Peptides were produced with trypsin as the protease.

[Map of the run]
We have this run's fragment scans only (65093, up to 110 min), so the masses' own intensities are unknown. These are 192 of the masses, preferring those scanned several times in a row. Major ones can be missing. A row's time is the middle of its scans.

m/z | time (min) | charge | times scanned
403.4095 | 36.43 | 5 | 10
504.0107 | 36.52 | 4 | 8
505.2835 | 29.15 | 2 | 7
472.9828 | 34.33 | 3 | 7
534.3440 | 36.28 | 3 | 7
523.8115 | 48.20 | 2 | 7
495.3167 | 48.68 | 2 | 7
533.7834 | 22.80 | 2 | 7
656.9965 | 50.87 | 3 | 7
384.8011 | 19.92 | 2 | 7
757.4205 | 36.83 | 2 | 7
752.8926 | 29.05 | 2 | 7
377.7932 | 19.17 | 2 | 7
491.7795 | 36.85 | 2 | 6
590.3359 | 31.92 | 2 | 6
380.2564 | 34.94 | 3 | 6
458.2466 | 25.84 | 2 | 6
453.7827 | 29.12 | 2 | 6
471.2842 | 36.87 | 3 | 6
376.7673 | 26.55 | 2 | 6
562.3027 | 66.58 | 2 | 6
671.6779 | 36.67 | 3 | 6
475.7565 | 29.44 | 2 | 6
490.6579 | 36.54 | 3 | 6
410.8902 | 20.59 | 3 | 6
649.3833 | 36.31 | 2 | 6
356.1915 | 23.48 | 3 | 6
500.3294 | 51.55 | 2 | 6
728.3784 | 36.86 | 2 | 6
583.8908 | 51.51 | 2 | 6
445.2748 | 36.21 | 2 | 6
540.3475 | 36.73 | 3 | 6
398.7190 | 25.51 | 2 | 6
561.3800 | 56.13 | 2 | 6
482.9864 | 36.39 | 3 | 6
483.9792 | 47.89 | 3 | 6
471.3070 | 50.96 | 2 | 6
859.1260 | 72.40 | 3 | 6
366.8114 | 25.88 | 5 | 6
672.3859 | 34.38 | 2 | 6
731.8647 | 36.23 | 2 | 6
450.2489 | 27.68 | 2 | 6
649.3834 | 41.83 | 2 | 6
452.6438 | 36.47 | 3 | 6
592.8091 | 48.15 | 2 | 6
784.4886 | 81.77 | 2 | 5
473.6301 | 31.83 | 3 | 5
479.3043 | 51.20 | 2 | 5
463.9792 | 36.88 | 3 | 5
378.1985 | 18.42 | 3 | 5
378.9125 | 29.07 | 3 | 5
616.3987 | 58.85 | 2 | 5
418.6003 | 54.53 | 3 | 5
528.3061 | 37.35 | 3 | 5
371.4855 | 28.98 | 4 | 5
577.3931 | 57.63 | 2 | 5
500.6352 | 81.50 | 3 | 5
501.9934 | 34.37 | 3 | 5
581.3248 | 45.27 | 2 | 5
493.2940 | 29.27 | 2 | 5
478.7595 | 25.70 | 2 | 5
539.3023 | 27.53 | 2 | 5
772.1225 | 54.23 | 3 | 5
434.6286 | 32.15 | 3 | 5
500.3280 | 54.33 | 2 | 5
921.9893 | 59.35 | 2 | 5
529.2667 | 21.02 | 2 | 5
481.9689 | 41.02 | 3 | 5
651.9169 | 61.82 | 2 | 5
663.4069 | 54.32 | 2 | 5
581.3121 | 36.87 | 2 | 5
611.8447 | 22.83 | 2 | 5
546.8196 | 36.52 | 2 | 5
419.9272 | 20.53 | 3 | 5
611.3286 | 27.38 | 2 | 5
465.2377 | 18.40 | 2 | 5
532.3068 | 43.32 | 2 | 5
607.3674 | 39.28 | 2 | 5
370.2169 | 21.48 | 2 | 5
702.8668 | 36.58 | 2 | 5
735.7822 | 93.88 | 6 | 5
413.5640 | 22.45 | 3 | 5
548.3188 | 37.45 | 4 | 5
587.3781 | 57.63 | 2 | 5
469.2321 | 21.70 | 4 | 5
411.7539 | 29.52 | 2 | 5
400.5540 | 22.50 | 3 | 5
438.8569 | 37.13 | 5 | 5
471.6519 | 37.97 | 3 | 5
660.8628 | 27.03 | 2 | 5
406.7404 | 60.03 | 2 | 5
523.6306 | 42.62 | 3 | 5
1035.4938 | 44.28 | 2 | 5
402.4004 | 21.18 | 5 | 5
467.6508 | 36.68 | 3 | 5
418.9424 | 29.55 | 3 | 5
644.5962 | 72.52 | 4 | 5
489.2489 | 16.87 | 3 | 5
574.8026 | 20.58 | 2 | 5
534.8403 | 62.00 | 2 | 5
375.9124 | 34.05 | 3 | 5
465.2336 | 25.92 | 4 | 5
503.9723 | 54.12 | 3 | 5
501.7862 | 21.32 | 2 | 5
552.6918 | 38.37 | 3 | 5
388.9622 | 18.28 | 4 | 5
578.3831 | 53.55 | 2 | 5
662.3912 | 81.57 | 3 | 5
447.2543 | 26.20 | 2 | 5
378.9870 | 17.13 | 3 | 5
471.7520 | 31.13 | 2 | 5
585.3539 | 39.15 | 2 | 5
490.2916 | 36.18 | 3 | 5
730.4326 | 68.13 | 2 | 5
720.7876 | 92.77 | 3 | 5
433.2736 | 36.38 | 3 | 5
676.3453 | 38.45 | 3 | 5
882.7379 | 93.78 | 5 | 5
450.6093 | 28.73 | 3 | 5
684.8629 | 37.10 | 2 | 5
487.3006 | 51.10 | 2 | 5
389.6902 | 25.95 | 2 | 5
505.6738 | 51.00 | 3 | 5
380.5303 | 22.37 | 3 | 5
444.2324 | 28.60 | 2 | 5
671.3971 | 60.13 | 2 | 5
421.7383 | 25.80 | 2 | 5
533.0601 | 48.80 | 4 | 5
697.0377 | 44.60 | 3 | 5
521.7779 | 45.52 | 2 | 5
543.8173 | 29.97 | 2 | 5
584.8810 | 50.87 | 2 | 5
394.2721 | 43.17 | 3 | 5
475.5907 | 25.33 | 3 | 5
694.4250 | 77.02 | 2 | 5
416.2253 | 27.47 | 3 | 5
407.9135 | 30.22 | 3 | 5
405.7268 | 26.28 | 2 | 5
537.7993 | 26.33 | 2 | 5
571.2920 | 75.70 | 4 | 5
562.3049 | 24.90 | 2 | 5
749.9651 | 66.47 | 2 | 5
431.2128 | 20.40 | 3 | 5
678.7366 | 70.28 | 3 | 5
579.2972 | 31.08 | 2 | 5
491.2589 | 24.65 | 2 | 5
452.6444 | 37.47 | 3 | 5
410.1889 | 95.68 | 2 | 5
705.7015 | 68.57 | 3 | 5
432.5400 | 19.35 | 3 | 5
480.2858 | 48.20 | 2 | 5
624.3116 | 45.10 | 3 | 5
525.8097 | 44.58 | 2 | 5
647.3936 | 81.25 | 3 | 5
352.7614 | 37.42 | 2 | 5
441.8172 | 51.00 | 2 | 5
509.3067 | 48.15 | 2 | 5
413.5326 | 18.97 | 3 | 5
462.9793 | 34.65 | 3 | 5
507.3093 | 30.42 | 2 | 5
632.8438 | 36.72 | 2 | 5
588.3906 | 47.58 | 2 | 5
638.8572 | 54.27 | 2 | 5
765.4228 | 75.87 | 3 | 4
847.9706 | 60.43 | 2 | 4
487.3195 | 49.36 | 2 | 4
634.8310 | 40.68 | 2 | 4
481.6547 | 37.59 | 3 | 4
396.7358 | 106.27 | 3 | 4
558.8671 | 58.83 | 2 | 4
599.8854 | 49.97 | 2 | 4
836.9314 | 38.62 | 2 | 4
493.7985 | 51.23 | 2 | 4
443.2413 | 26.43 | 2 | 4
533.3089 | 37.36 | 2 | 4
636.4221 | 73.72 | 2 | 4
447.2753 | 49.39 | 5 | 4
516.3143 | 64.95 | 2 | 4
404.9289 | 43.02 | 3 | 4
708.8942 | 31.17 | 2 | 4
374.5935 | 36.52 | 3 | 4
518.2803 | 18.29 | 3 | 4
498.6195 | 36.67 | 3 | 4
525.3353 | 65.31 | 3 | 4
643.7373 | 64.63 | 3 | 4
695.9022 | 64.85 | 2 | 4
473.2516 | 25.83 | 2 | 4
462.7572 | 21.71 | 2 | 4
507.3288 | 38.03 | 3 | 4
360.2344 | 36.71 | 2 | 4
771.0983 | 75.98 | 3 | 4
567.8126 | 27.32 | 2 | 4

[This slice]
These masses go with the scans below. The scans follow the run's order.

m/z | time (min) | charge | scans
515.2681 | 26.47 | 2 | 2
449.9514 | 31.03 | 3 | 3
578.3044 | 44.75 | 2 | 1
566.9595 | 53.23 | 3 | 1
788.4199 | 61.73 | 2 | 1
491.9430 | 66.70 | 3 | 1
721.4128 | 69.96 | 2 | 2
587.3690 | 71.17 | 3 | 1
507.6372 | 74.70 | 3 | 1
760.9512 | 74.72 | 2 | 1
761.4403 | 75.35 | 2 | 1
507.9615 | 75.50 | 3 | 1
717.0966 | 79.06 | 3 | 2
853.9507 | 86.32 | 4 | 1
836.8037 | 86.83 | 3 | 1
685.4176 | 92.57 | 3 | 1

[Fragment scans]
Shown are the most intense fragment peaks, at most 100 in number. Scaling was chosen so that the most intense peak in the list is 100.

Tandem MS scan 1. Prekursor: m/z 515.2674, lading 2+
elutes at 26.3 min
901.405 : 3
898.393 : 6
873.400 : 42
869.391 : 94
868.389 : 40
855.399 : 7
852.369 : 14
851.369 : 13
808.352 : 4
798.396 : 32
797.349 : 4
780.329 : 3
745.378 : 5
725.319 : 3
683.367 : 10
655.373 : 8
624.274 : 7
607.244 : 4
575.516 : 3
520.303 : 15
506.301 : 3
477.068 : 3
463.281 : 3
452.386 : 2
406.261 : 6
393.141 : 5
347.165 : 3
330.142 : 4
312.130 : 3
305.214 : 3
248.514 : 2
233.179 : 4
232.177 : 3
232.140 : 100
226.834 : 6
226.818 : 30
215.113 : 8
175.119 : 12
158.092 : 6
Match: [TMTpro]-TGGYDGR, probability 0.99
Fragment ions:
  232.140 y2
  798.396 b5
  520.303 b3
  175.119 y1
  683.367 b4
  215.113 y2-NH3
  655.373 a4
  624.274 y6
  158.092 y1-NH3
  406.261 b1
  393.141 internal-GGYD
  330.142 y3-NH3
  607.244 y6-NH3
  463.281 b2
  305.214 intact tag
  347.165 y3

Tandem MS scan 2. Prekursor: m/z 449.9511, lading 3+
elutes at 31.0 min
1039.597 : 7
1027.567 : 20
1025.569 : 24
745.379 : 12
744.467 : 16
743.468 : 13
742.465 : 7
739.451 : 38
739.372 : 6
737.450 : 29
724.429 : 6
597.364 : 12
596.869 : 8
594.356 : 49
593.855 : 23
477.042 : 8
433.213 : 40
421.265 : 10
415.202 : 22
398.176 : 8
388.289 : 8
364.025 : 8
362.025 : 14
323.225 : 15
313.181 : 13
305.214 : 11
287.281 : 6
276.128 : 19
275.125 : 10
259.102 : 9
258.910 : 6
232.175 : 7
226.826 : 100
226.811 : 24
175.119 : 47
Match: unknown

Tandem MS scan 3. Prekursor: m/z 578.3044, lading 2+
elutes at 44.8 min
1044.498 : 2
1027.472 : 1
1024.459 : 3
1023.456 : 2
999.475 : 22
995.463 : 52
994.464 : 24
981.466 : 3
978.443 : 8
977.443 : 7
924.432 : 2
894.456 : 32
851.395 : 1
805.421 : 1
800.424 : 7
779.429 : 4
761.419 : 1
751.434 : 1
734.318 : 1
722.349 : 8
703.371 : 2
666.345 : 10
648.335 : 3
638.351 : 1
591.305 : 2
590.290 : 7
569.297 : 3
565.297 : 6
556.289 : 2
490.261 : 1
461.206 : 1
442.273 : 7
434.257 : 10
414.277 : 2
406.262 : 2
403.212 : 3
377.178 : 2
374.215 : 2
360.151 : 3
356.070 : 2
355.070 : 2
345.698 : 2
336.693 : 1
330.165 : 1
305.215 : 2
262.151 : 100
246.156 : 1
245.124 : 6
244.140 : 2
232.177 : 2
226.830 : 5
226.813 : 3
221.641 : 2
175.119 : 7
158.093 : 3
Match: [TMTpro]-EMTLDSR, probability 0.99
Fragment ions:
  262.151 y2
  894.456 b5
  666.345 b3
  434.257 b1
  722.349 y6
  175.119 y1
  565.297 b2
  245.124 y2-NH3
  779.429 b4
  158.093 y1-NH3
  360.151 y3-NH3
  569.297 prec-H2O 2+
  648.335 b3-H2O
  305.215 intact tag
  377.178 y3
  244.140 y2-H2O
  406.262 a1
  591.305 y5
  751.434 a4
  330.165 internal-TLD
  490.261 y4
  638.351 a3
  761.419 b4-H2O
  461.206 internal-MTLD
Probable co-eluting peptide: [TMTpro]-HFTDEPISEAQR/3 at m/z 578.63, with y3 374.215, y5 590.290, y6 703.371, y7 800.424, b4 805.421, y9 1044.498

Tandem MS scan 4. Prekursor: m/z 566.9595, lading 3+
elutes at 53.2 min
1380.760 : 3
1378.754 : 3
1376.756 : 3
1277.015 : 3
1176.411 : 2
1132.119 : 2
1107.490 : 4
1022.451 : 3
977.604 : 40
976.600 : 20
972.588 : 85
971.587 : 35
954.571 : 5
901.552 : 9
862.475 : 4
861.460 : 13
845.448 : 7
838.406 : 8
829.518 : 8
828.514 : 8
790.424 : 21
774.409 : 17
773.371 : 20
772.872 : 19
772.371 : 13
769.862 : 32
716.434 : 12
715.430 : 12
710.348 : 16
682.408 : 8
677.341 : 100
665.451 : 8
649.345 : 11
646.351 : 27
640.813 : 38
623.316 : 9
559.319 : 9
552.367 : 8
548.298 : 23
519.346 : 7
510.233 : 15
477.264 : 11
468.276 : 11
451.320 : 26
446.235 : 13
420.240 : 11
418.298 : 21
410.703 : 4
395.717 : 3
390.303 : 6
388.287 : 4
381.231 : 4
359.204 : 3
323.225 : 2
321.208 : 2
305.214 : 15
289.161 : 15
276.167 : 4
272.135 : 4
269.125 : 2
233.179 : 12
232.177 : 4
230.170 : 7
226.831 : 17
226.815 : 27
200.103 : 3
Match: [TMTpro]-GDAELAQSISM[Oxidation]TR, probability 0.99
Fragment ions:
  677.341 b4
  646.351 y6-CH4SO
  548.298 b3
  790.424 b5
  774.409 y7-CH4SO
  710.348 y6
  510.233 y4
  305.214 intact tag
  861.460 b6
  446.235 y4-CH4SO
  477.264 b2
  649.345 a4
  559.319 y5-CH4SO
  623.316 y5
  838.406 y7
  845.448 y8-CH4SO
  276.167 y2
  410.703 y7-H2O 2+
  359.204 y3-CH4SO

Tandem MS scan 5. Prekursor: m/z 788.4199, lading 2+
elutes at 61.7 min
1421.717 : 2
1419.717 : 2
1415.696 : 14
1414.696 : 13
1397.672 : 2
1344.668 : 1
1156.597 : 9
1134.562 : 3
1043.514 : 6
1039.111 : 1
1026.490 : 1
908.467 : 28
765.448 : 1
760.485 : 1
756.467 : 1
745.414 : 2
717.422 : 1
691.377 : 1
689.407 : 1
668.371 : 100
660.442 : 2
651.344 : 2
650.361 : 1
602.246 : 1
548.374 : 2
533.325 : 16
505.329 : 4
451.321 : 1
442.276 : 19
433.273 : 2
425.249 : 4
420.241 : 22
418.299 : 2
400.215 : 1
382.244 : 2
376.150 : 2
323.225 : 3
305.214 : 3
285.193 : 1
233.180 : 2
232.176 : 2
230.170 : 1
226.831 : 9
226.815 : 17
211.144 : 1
Match: [TMTpro]-DIPYDPEPIGR, probability 0.90
Fragment ions:
  668.371 y6
  908.467 b5
  420.241 b1
  442.276 y4
  533.325 b2
  1156.597 y10
  1043.514 y9
  425.249 y4-NH3
  505.329 a2
  305.214 intact tag
  1134.562 b7
  651.344 y6-NH3
  376.150 internal-PYD
  1026.490 y9-NH3
  602.246 internal-PYDPE
  650.361 y6-H2O
  211.144 internal-IP

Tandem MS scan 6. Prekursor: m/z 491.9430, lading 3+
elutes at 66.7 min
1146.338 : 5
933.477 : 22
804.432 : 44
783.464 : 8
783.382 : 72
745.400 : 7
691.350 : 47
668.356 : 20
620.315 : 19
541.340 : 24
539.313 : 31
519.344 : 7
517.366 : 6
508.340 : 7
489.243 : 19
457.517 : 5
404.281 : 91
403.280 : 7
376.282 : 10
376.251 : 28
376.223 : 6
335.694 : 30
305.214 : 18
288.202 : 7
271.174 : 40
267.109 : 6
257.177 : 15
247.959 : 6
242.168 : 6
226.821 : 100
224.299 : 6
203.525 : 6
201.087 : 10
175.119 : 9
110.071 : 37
Match: [TMTpro]-VHELANW[Dioxidation]LR, probability 0.90
Fragment ions:
  404.281 b1
  691.350 y5
  804.432 y6
  271.174 b2 2+
  110.071 immonium H
  335.694 b3 2+
  541.340 b2
  933.477 y7
  620.315 y4
  489.243 y3-NH3
  305.214 intact tag
  376.282 a1
  175.119 y1
  783.464 b4
  288.202 y2
  267.109 internal-HE

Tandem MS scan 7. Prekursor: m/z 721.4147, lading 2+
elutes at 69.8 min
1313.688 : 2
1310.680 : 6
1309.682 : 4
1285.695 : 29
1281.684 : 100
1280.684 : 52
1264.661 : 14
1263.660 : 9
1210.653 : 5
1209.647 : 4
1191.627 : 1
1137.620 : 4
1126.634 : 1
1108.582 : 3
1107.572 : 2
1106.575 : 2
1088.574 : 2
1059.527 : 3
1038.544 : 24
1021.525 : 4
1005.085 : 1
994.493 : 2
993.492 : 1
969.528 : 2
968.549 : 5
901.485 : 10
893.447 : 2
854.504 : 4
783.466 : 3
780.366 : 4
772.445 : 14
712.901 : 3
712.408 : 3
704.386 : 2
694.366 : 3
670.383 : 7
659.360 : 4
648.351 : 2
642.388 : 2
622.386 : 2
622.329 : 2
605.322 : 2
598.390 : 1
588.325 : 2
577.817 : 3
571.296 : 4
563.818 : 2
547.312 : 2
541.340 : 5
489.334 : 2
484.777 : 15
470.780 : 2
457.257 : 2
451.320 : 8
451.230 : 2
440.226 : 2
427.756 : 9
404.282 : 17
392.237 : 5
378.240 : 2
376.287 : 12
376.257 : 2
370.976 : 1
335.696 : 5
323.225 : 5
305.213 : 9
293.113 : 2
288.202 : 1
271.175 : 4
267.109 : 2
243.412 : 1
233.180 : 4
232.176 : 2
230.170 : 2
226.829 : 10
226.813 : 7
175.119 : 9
Compared with scan 6, this peptide measures about 31.99 Da lighter. Shared peaks include scan 6's b1, b2, b4, y1 and y2. Moved by the same mass: that scan's y4 to 588.325, y5 to 659.360, y6 to 772.445, y7 to 901.485.
Match: [TMTpro]-VHELANWLR, probability 0.99
Fragment ions:
  1038.544 y8
  404.282 b1
  484.777 b6 2+
  772.445 y6
  376.287 a1
  901.485 y7
  305.213 intact tag
  175.119 y1
  427.756 b5 2+
  670.383 b3
  968.549 b6
  392.237 b4 2+
  541.340 b2
  571.296 y4-NH3
  854.504 b5
  659.360 y5
  1021.525 y8-NH3
  271.175 y2-NH3
  712.408 prec-H2O 2+
  783.466 b4
  577.817 b7 2+
  712.901 prec-NH3 2+
  451.230 internal-HELA
  457.257 y3-NH3
  588.325 y4
  642.388 a3
  288.202 y2

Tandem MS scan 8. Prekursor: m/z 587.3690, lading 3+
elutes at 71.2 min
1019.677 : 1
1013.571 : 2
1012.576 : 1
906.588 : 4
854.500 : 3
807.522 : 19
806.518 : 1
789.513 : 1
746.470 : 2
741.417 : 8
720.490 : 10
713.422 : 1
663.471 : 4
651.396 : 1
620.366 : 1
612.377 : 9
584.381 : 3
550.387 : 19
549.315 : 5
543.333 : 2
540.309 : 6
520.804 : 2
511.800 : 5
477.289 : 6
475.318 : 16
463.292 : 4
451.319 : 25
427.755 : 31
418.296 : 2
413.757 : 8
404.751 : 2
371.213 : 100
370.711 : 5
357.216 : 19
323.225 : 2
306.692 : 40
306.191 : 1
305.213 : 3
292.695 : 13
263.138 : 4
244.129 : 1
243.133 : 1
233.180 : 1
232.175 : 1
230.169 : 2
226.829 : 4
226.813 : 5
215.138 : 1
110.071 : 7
Match: [TMTpro]-LGHELVSGLVK[TMTpro], probability 0.99
Fragment ions:
  371.213 b4 2+
  306.692 b3 2+
  427.755 b5 2+
  451.319 y1
  807.522 y5
  550.387 y2
  475.318 b2
  720.490 y4
  612.377 b3
  741.417 b4
  110.071 immonium H
  477.289 b6 2+
  540.309 b8-H2O 2+
  511.800 b7-H2O 2+
  549.315 b8 2+
  906.588 y6
  663.471 y3
  584.381 a3
  854.500 b5
  305.213 intact tag
  418.296 b1
  520.804 b7 2+
  244.129 internal-VSG
  1019.677 y7
  215.138 internal-EL-CO
  243.133 internal-EL
  713.422 a4
  789.513 y5-H2O

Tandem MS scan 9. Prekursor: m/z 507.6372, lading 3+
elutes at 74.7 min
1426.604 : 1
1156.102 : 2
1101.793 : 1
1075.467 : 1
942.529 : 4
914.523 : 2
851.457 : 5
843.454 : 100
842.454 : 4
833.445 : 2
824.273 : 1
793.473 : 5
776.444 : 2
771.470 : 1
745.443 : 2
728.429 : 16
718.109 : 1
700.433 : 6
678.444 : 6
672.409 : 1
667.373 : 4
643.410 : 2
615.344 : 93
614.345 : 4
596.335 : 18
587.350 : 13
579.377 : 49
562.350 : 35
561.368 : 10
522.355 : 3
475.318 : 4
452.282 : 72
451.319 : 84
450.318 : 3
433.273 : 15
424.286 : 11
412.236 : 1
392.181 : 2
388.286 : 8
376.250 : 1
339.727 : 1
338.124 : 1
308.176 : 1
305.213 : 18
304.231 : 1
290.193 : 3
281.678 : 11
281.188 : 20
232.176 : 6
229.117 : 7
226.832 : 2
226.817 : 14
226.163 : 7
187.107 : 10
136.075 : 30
Match: [TMTpro]-FYLDVQK[TMTpro], probability 0.99
Fragment ions:
  843.454 b4
  615.344 b2
  451.319 y1
  452.282 b1
  579.377 y2
  562.350 y2-NH3
  136.075 immonium Y
  305.213 intact tag
  728.429 b3
  587.350 a2
  424.286 a1
  281.678 y2-NH3 2+
  561.368 y2-H2O
  229.117 internal-LD
  226.163 y1 2+
  700.433 a3
  678.444 y3
  793.473 y4
  942.529 b5
  290.193 y2 2+
  392.181 internal-YLD
  776.444 y4-NH3
  914.523 a5
  339.727 y3 2+

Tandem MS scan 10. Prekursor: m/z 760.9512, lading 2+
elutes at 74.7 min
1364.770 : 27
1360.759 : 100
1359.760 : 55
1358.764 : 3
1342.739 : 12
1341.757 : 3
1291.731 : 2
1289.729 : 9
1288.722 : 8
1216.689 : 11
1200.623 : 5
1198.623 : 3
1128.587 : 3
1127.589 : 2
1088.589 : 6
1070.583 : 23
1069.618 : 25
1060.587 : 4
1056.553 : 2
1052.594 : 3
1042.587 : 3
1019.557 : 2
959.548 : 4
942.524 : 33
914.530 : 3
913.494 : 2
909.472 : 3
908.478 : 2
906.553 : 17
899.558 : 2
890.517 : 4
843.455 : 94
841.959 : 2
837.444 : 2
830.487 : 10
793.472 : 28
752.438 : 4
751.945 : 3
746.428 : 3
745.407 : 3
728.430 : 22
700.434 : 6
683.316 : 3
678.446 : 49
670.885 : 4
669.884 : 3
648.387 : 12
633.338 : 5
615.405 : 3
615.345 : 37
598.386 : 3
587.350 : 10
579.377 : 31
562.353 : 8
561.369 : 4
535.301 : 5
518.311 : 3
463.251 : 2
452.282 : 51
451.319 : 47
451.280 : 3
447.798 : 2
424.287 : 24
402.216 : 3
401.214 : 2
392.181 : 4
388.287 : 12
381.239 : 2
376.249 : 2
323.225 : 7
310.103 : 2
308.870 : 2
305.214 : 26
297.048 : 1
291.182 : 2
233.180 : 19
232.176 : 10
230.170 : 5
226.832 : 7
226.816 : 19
Same neutral mass as scan 9, at another charge and at about the same time. Shared peaks include scan 9's b2, b3, b4, b5, y1, y2, y3 and y4.
Match: [TMTpro]-FYLDVQK[TMTpro], probability 0.99
Fragment ions:
  843.455 b4
  452.282 b1
  678.446 y3
  451.319 y1
  615.345 b2
  942.524 b5
  579.377 y2
  793.472 y4
  305.214 intact tag
  1069.618 y6
  424.287 a1
  1070.583 b6
  728.430 b3
  906.553 y5
  587.350 a2
  562.353 y2-NH3
  700.434 a3
  752.438 prec-NH3 2+
  561.369 y2-H2O
  392.181 internal-YLD
  914.530 a5
  751.945 prec-H2O 2+
  1042.587 a6

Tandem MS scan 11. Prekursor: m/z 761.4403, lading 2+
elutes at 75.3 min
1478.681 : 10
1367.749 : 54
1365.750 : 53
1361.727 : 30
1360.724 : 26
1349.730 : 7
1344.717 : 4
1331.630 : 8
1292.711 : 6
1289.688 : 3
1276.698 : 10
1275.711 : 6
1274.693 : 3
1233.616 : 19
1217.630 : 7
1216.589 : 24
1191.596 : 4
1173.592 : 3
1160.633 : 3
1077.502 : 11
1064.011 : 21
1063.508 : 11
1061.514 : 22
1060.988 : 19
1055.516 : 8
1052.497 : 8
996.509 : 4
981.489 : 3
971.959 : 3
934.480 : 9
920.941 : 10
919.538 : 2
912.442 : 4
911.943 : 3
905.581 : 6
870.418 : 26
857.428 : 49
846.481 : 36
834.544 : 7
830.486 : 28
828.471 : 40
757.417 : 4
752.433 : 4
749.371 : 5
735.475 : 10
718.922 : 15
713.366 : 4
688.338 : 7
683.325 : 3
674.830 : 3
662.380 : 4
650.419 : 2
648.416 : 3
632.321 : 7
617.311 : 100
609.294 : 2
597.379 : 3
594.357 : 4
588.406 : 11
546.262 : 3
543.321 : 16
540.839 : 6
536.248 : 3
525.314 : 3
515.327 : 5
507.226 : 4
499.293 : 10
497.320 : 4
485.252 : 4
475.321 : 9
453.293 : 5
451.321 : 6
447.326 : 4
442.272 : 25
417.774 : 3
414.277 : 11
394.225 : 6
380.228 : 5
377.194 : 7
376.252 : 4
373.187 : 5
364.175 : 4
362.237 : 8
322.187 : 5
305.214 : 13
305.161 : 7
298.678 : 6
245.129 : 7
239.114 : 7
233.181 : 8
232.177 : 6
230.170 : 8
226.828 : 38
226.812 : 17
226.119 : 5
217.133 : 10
Match: [TMTpro]-GILFVAAAGNER, probability 0.99
Fragment ions:
  305.214 intact tag
  588.406 b3
  735.475 b4
  934.480 y9
  475.321 b2
  362.237 b1
  834.544 b5
  688.338 y7
  905.581 b6
  447.326 a2
  752.433 prec-H2O 2+
  546.262 y5

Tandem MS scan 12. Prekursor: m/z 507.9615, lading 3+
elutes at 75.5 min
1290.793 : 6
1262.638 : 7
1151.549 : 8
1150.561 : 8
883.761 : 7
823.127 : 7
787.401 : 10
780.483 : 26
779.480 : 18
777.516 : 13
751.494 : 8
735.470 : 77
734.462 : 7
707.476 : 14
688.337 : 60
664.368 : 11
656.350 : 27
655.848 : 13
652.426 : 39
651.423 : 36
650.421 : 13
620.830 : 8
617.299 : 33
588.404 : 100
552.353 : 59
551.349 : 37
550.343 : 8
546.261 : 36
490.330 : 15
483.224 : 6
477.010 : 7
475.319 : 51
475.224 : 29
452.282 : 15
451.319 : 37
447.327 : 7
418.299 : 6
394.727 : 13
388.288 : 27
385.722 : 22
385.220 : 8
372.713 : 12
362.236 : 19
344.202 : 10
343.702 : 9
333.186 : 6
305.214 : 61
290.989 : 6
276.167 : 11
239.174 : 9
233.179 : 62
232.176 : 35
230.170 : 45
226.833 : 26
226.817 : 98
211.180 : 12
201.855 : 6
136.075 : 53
The same neutral mass as scan 11, in a different charge state and at about the same time. Shared peaks include scan 11's b1, b2, b3, b4, y5 and y7.
Match: [TMTpro]-GILFVAAAGNER, probability 0.99
Fragment ions:
  588.404 b3
  735.470 b4
  305.214 intact tag
  688.337 y7
  475.319 b2
  546.261 y5
  617.299 y6
  475.224 y4
  362.236 b1
  707.476 a4
  787.401 y8
  447.327 a2

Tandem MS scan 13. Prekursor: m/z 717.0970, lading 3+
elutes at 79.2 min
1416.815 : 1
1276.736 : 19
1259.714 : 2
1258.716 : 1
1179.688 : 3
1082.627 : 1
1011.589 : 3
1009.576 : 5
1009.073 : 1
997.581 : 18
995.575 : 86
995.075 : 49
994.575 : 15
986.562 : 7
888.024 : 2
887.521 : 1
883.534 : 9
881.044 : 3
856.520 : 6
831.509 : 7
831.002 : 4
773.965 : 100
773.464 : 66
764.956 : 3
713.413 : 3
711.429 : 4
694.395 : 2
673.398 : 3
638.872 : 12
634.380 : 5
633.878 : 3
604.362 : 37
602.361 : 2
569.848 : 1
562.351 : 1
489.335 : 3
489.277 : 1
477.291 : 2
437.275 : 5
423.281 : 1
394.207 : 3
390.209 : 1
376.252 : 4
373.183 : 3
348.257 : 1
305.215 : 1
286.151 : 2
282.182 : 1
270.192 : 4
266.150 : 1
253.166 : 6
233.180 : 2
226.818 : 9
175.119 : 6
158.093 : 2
Match: [TMTpro]-ALDIRPPAQPLALVSGAR, probability 0.99
Fragment ions:
  773.965 y15 2+ iso1
  773.464 y15 2+
  604.362 b3
  1276.736 y13
  994.575 y10-NH3
  638.872 y13 2+
  883.534 y9
  831.509 b13 2+ iso1
  856.520 b5-NH3
  175.119 y1
  634.380 b9 2+ iso1
  437.275 b5 2+
  831.002 b13 2+
  376.252 b1
  270.192 internal-IR
  633.878 b9 2+
  1179.688 y12
  1011.589 y10
  394.207 internal-PPAQ
  489.335 b2
  373.183 y4-NH3
  764.956 y15-NH3 2+
  673.398 y7
  477.291 b6-NH3 2+
  888.024 y17 2+ iso1
  1259.714 y13-NH3
  602.361 y6
  158.093 y1-NH3
  286.151 y3-NH3
  887.521 y17 2+
  1082.627 y11
  390.209 y4
  569.848 b8 2+
  282.182 internal-PLA
  348.257 a1
  489.277 y5
  305.215 intact tag
  1258.716 y13-H2O
  266.150 internal-PPA

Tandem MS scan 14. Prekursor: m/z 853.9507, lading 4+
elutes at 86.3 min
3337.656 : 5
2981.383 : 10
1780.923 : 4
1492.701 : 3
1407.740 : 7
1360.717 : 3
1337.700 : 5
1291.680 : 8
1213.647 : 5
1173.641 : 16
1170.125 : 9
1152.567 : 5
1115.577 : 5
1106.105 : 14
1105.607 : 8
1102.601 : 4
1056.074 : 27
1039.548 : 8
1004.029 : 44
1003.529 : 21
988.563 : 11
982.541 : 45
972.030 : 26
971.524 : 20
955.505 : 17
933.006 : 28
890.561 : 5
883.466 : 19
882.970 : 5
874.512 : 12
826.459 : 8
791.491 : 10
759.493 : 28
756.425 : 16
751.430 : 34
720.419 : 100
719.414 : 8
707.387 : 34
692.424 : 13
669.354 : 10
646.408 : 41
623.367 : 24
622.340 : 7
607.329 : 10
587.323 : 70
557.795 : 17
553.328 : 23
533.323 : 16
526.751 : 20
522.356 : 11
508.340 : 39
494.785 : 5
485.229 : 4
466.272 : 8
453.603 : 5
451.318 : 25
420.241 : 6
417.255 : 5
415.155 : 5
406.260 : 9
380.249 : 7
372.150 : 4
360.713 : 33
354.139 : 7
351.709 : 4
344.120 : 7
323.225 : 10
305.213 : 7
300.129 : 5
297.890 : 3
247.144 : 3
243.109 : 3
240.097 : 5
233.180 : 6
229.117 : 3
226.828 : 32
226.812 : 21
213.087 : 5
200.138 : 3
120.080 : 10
Match: [TMTpro]-DLILDGGNAYAPPGGMGTAVFHVVSM[Oxidation]AK[TMTpro], probability 0.90
Fragment ions:
  1004.029 y17 2+ iso1
  646.408 b3
  759.493 b4
  972.030 y17-CH4SO 2+ iso1
  451.318 y1
  1003.529 y17 2+
  971.524 y17-CH4SO 2+
  756.425 y4
  1173.641 b9
  533.323 b2
  692.424 y4-CH4SO
  874.512 b5
  522.356 y2
  988.563 b7
  669.354 y17 3+
  791.491 y5-CH4SO
  120.080 immonium F
  305.213 intact tag
  1407.740 b11
  420.241 b1
  890.561 y6-CH4SO
  1102.601 b8

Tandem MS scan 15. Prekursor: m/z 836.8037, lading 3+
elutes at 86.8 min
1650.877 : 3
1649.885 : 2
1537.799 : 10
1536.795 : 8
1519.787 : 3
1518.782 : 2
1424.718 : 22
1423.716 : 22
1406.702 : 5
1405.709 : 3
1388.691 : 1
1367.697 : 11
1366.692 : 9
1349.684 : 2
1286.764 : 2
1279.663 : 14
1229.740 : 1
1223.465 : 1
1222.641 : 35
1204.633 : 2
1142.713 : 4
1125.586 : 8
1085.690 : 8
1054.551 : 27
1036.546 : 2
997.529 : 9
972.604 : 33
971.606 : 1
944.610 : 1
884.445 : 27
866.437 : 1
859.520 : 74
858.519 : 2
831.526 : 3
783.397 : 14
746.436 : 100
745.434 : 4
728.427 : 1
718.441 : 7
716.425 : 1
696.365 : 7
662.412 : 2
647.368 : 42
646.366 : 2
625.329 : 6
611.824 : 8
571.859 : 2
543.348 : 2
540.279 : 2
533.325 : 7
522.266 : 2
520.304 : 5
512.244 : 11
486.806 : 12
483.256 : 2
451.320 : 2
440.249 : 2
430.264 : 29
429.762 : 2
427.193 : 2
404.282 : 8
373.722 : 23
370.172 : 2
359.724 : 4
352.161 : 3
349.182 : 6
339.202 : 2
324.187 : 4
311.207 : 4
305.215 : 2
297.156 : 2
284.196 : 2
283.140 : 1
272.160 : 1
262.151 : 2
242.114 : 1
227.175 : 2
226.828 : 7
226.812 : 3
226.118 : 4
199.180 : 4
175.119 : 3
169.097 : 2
Match: [TMTpro]-VENVIIIGSGPAGLTSAIYSSR, probability 0.99
Fragment ions:
  746.436 b4
  859.520 b5
  647.368 b3
  1222.641 y12
  972.604 b6
  884.445 y8
  1054.551 y10
  1424.718 y15 iso1
  1423.716 y15
  1279.663 y13
  783.397 y7
  512.244 y4
  1367.697 y14 iso1
  1537.799 y16 iso1
  1366.692 y14
  997.529 y9
  1085.690 b7
  404.282 b1
  1125.586 y11
  611.824 y12 2+
  1536.795 y16
  718.441 a4
  533.325 b2
  696.365 y6
  625.329 y5
  349.182 y3
  1406.702 y15-NH3
  199.180 internal-II-CO
  226.118 internal-GPA
  1142.713 b8
  1405.709 y15-H2O
  1650.877 y17 iso1
  175.119 y1
  1519.787 y16-H2O iso1
  831.526 a5
  1649.885 y17
  169.097 internal-PA
  305.215 intact tag
  227.175 internal-II
  284.196 internal-IIG
  1286.764 b10
  339.202 internal-PAGL
  1036.546 y10-H2O
  1518.782 y16-H2O
  440.249 internal-PAGLT
  262.151 y2
  1204.633 y12-H2O
  944.610 a6
  866.437 y8-H2O
  272.160 internal-GLT
  1229.740 b9
  728.427 b4-H2O
  242.114 internal-SGP
  283.140 internal-GPAG

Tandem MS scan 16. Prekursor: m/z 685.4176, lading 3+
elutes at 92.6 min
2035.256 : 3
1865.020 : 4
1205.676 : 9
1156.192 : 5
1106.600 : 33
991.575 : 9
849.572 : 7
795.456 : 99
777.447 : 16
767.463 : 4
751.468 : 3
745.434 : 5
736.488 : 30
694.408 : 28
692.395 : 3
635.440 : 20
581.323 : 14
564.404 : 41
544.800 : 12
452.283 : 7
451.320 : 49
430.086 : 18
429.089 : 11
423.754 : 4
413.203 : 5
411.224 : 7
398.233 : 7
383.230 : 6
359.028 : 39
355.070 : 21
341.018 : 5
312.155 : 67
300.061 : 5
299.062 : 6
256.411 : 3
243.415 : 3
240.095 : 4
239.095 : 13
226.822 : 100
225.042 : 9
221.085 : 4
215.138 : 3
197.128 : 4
Match: [TMTpro]-FQ[Deamidated]LTPVDVITAIK[TMTpro], probability 0.99
Fragment ions:
  795.456 b4
  312.155 internal-PVD
  451.320 y1
  564.404 y2
  1106.600 b7
  736.488 y4
  694.408 b3
  635.440 y3
  777.447 b4-H2O
  581.323 b2
  991.575 b6
  1205.676 b8
  849.572 y5
  452.283 b1
  411.224 internal-PVDV
  413.203 internal-TPVD
  767.463 a4
  197.128 internal-PV
  215.138 internal-LT

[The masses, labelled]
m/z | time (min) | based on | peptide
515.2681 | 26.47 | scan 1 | [TMTpro]-TGGYDGR
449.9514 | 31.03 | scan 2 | unassigned
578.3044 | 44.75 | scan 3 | [TMTpro]-EMTLDSR
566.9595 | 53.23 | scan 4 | [TMTpro]-GDAELAQSISM[Oxidation]TR
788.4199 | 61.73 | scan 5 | [TMTpro]-DIPYDPEPIGR
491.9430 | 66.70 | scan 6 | [TMTpro]-VHELANW[Dioxidation]LR
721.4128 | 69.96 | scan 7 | [TMTpro]-VHELANWLR
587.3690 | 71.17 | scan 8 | [TMTpro]-LGHELVSGLVK[TMTpro]
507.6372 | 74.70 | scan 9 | [TMTpro]-FYLDVQK[TMTpro]
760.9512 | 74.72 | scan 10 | [TMTpro]-FYLDVQK[TMTpro]
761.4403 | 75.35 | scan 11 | [TMTpro]-GILFVAAAGNER
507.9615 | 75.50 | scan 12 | [TMTpro]-GILFVAAAGNER
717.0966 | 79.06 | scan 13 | [TMTpro]-ALDIRPPAQPLALVSGAR
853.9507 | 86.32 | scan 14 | [TMTpro]-DLILDGGNAYAPPGGMGTAVFHVVSM[Oxidation]AK[TMTpro]
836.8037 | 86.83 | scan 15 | [TMTpro]-VENVIIIGSGPAGLTSAIYSSR
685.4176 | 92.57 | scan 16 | [TMTpro]-FQ[Deamidated]LTPVDVITAIK[TMTpro]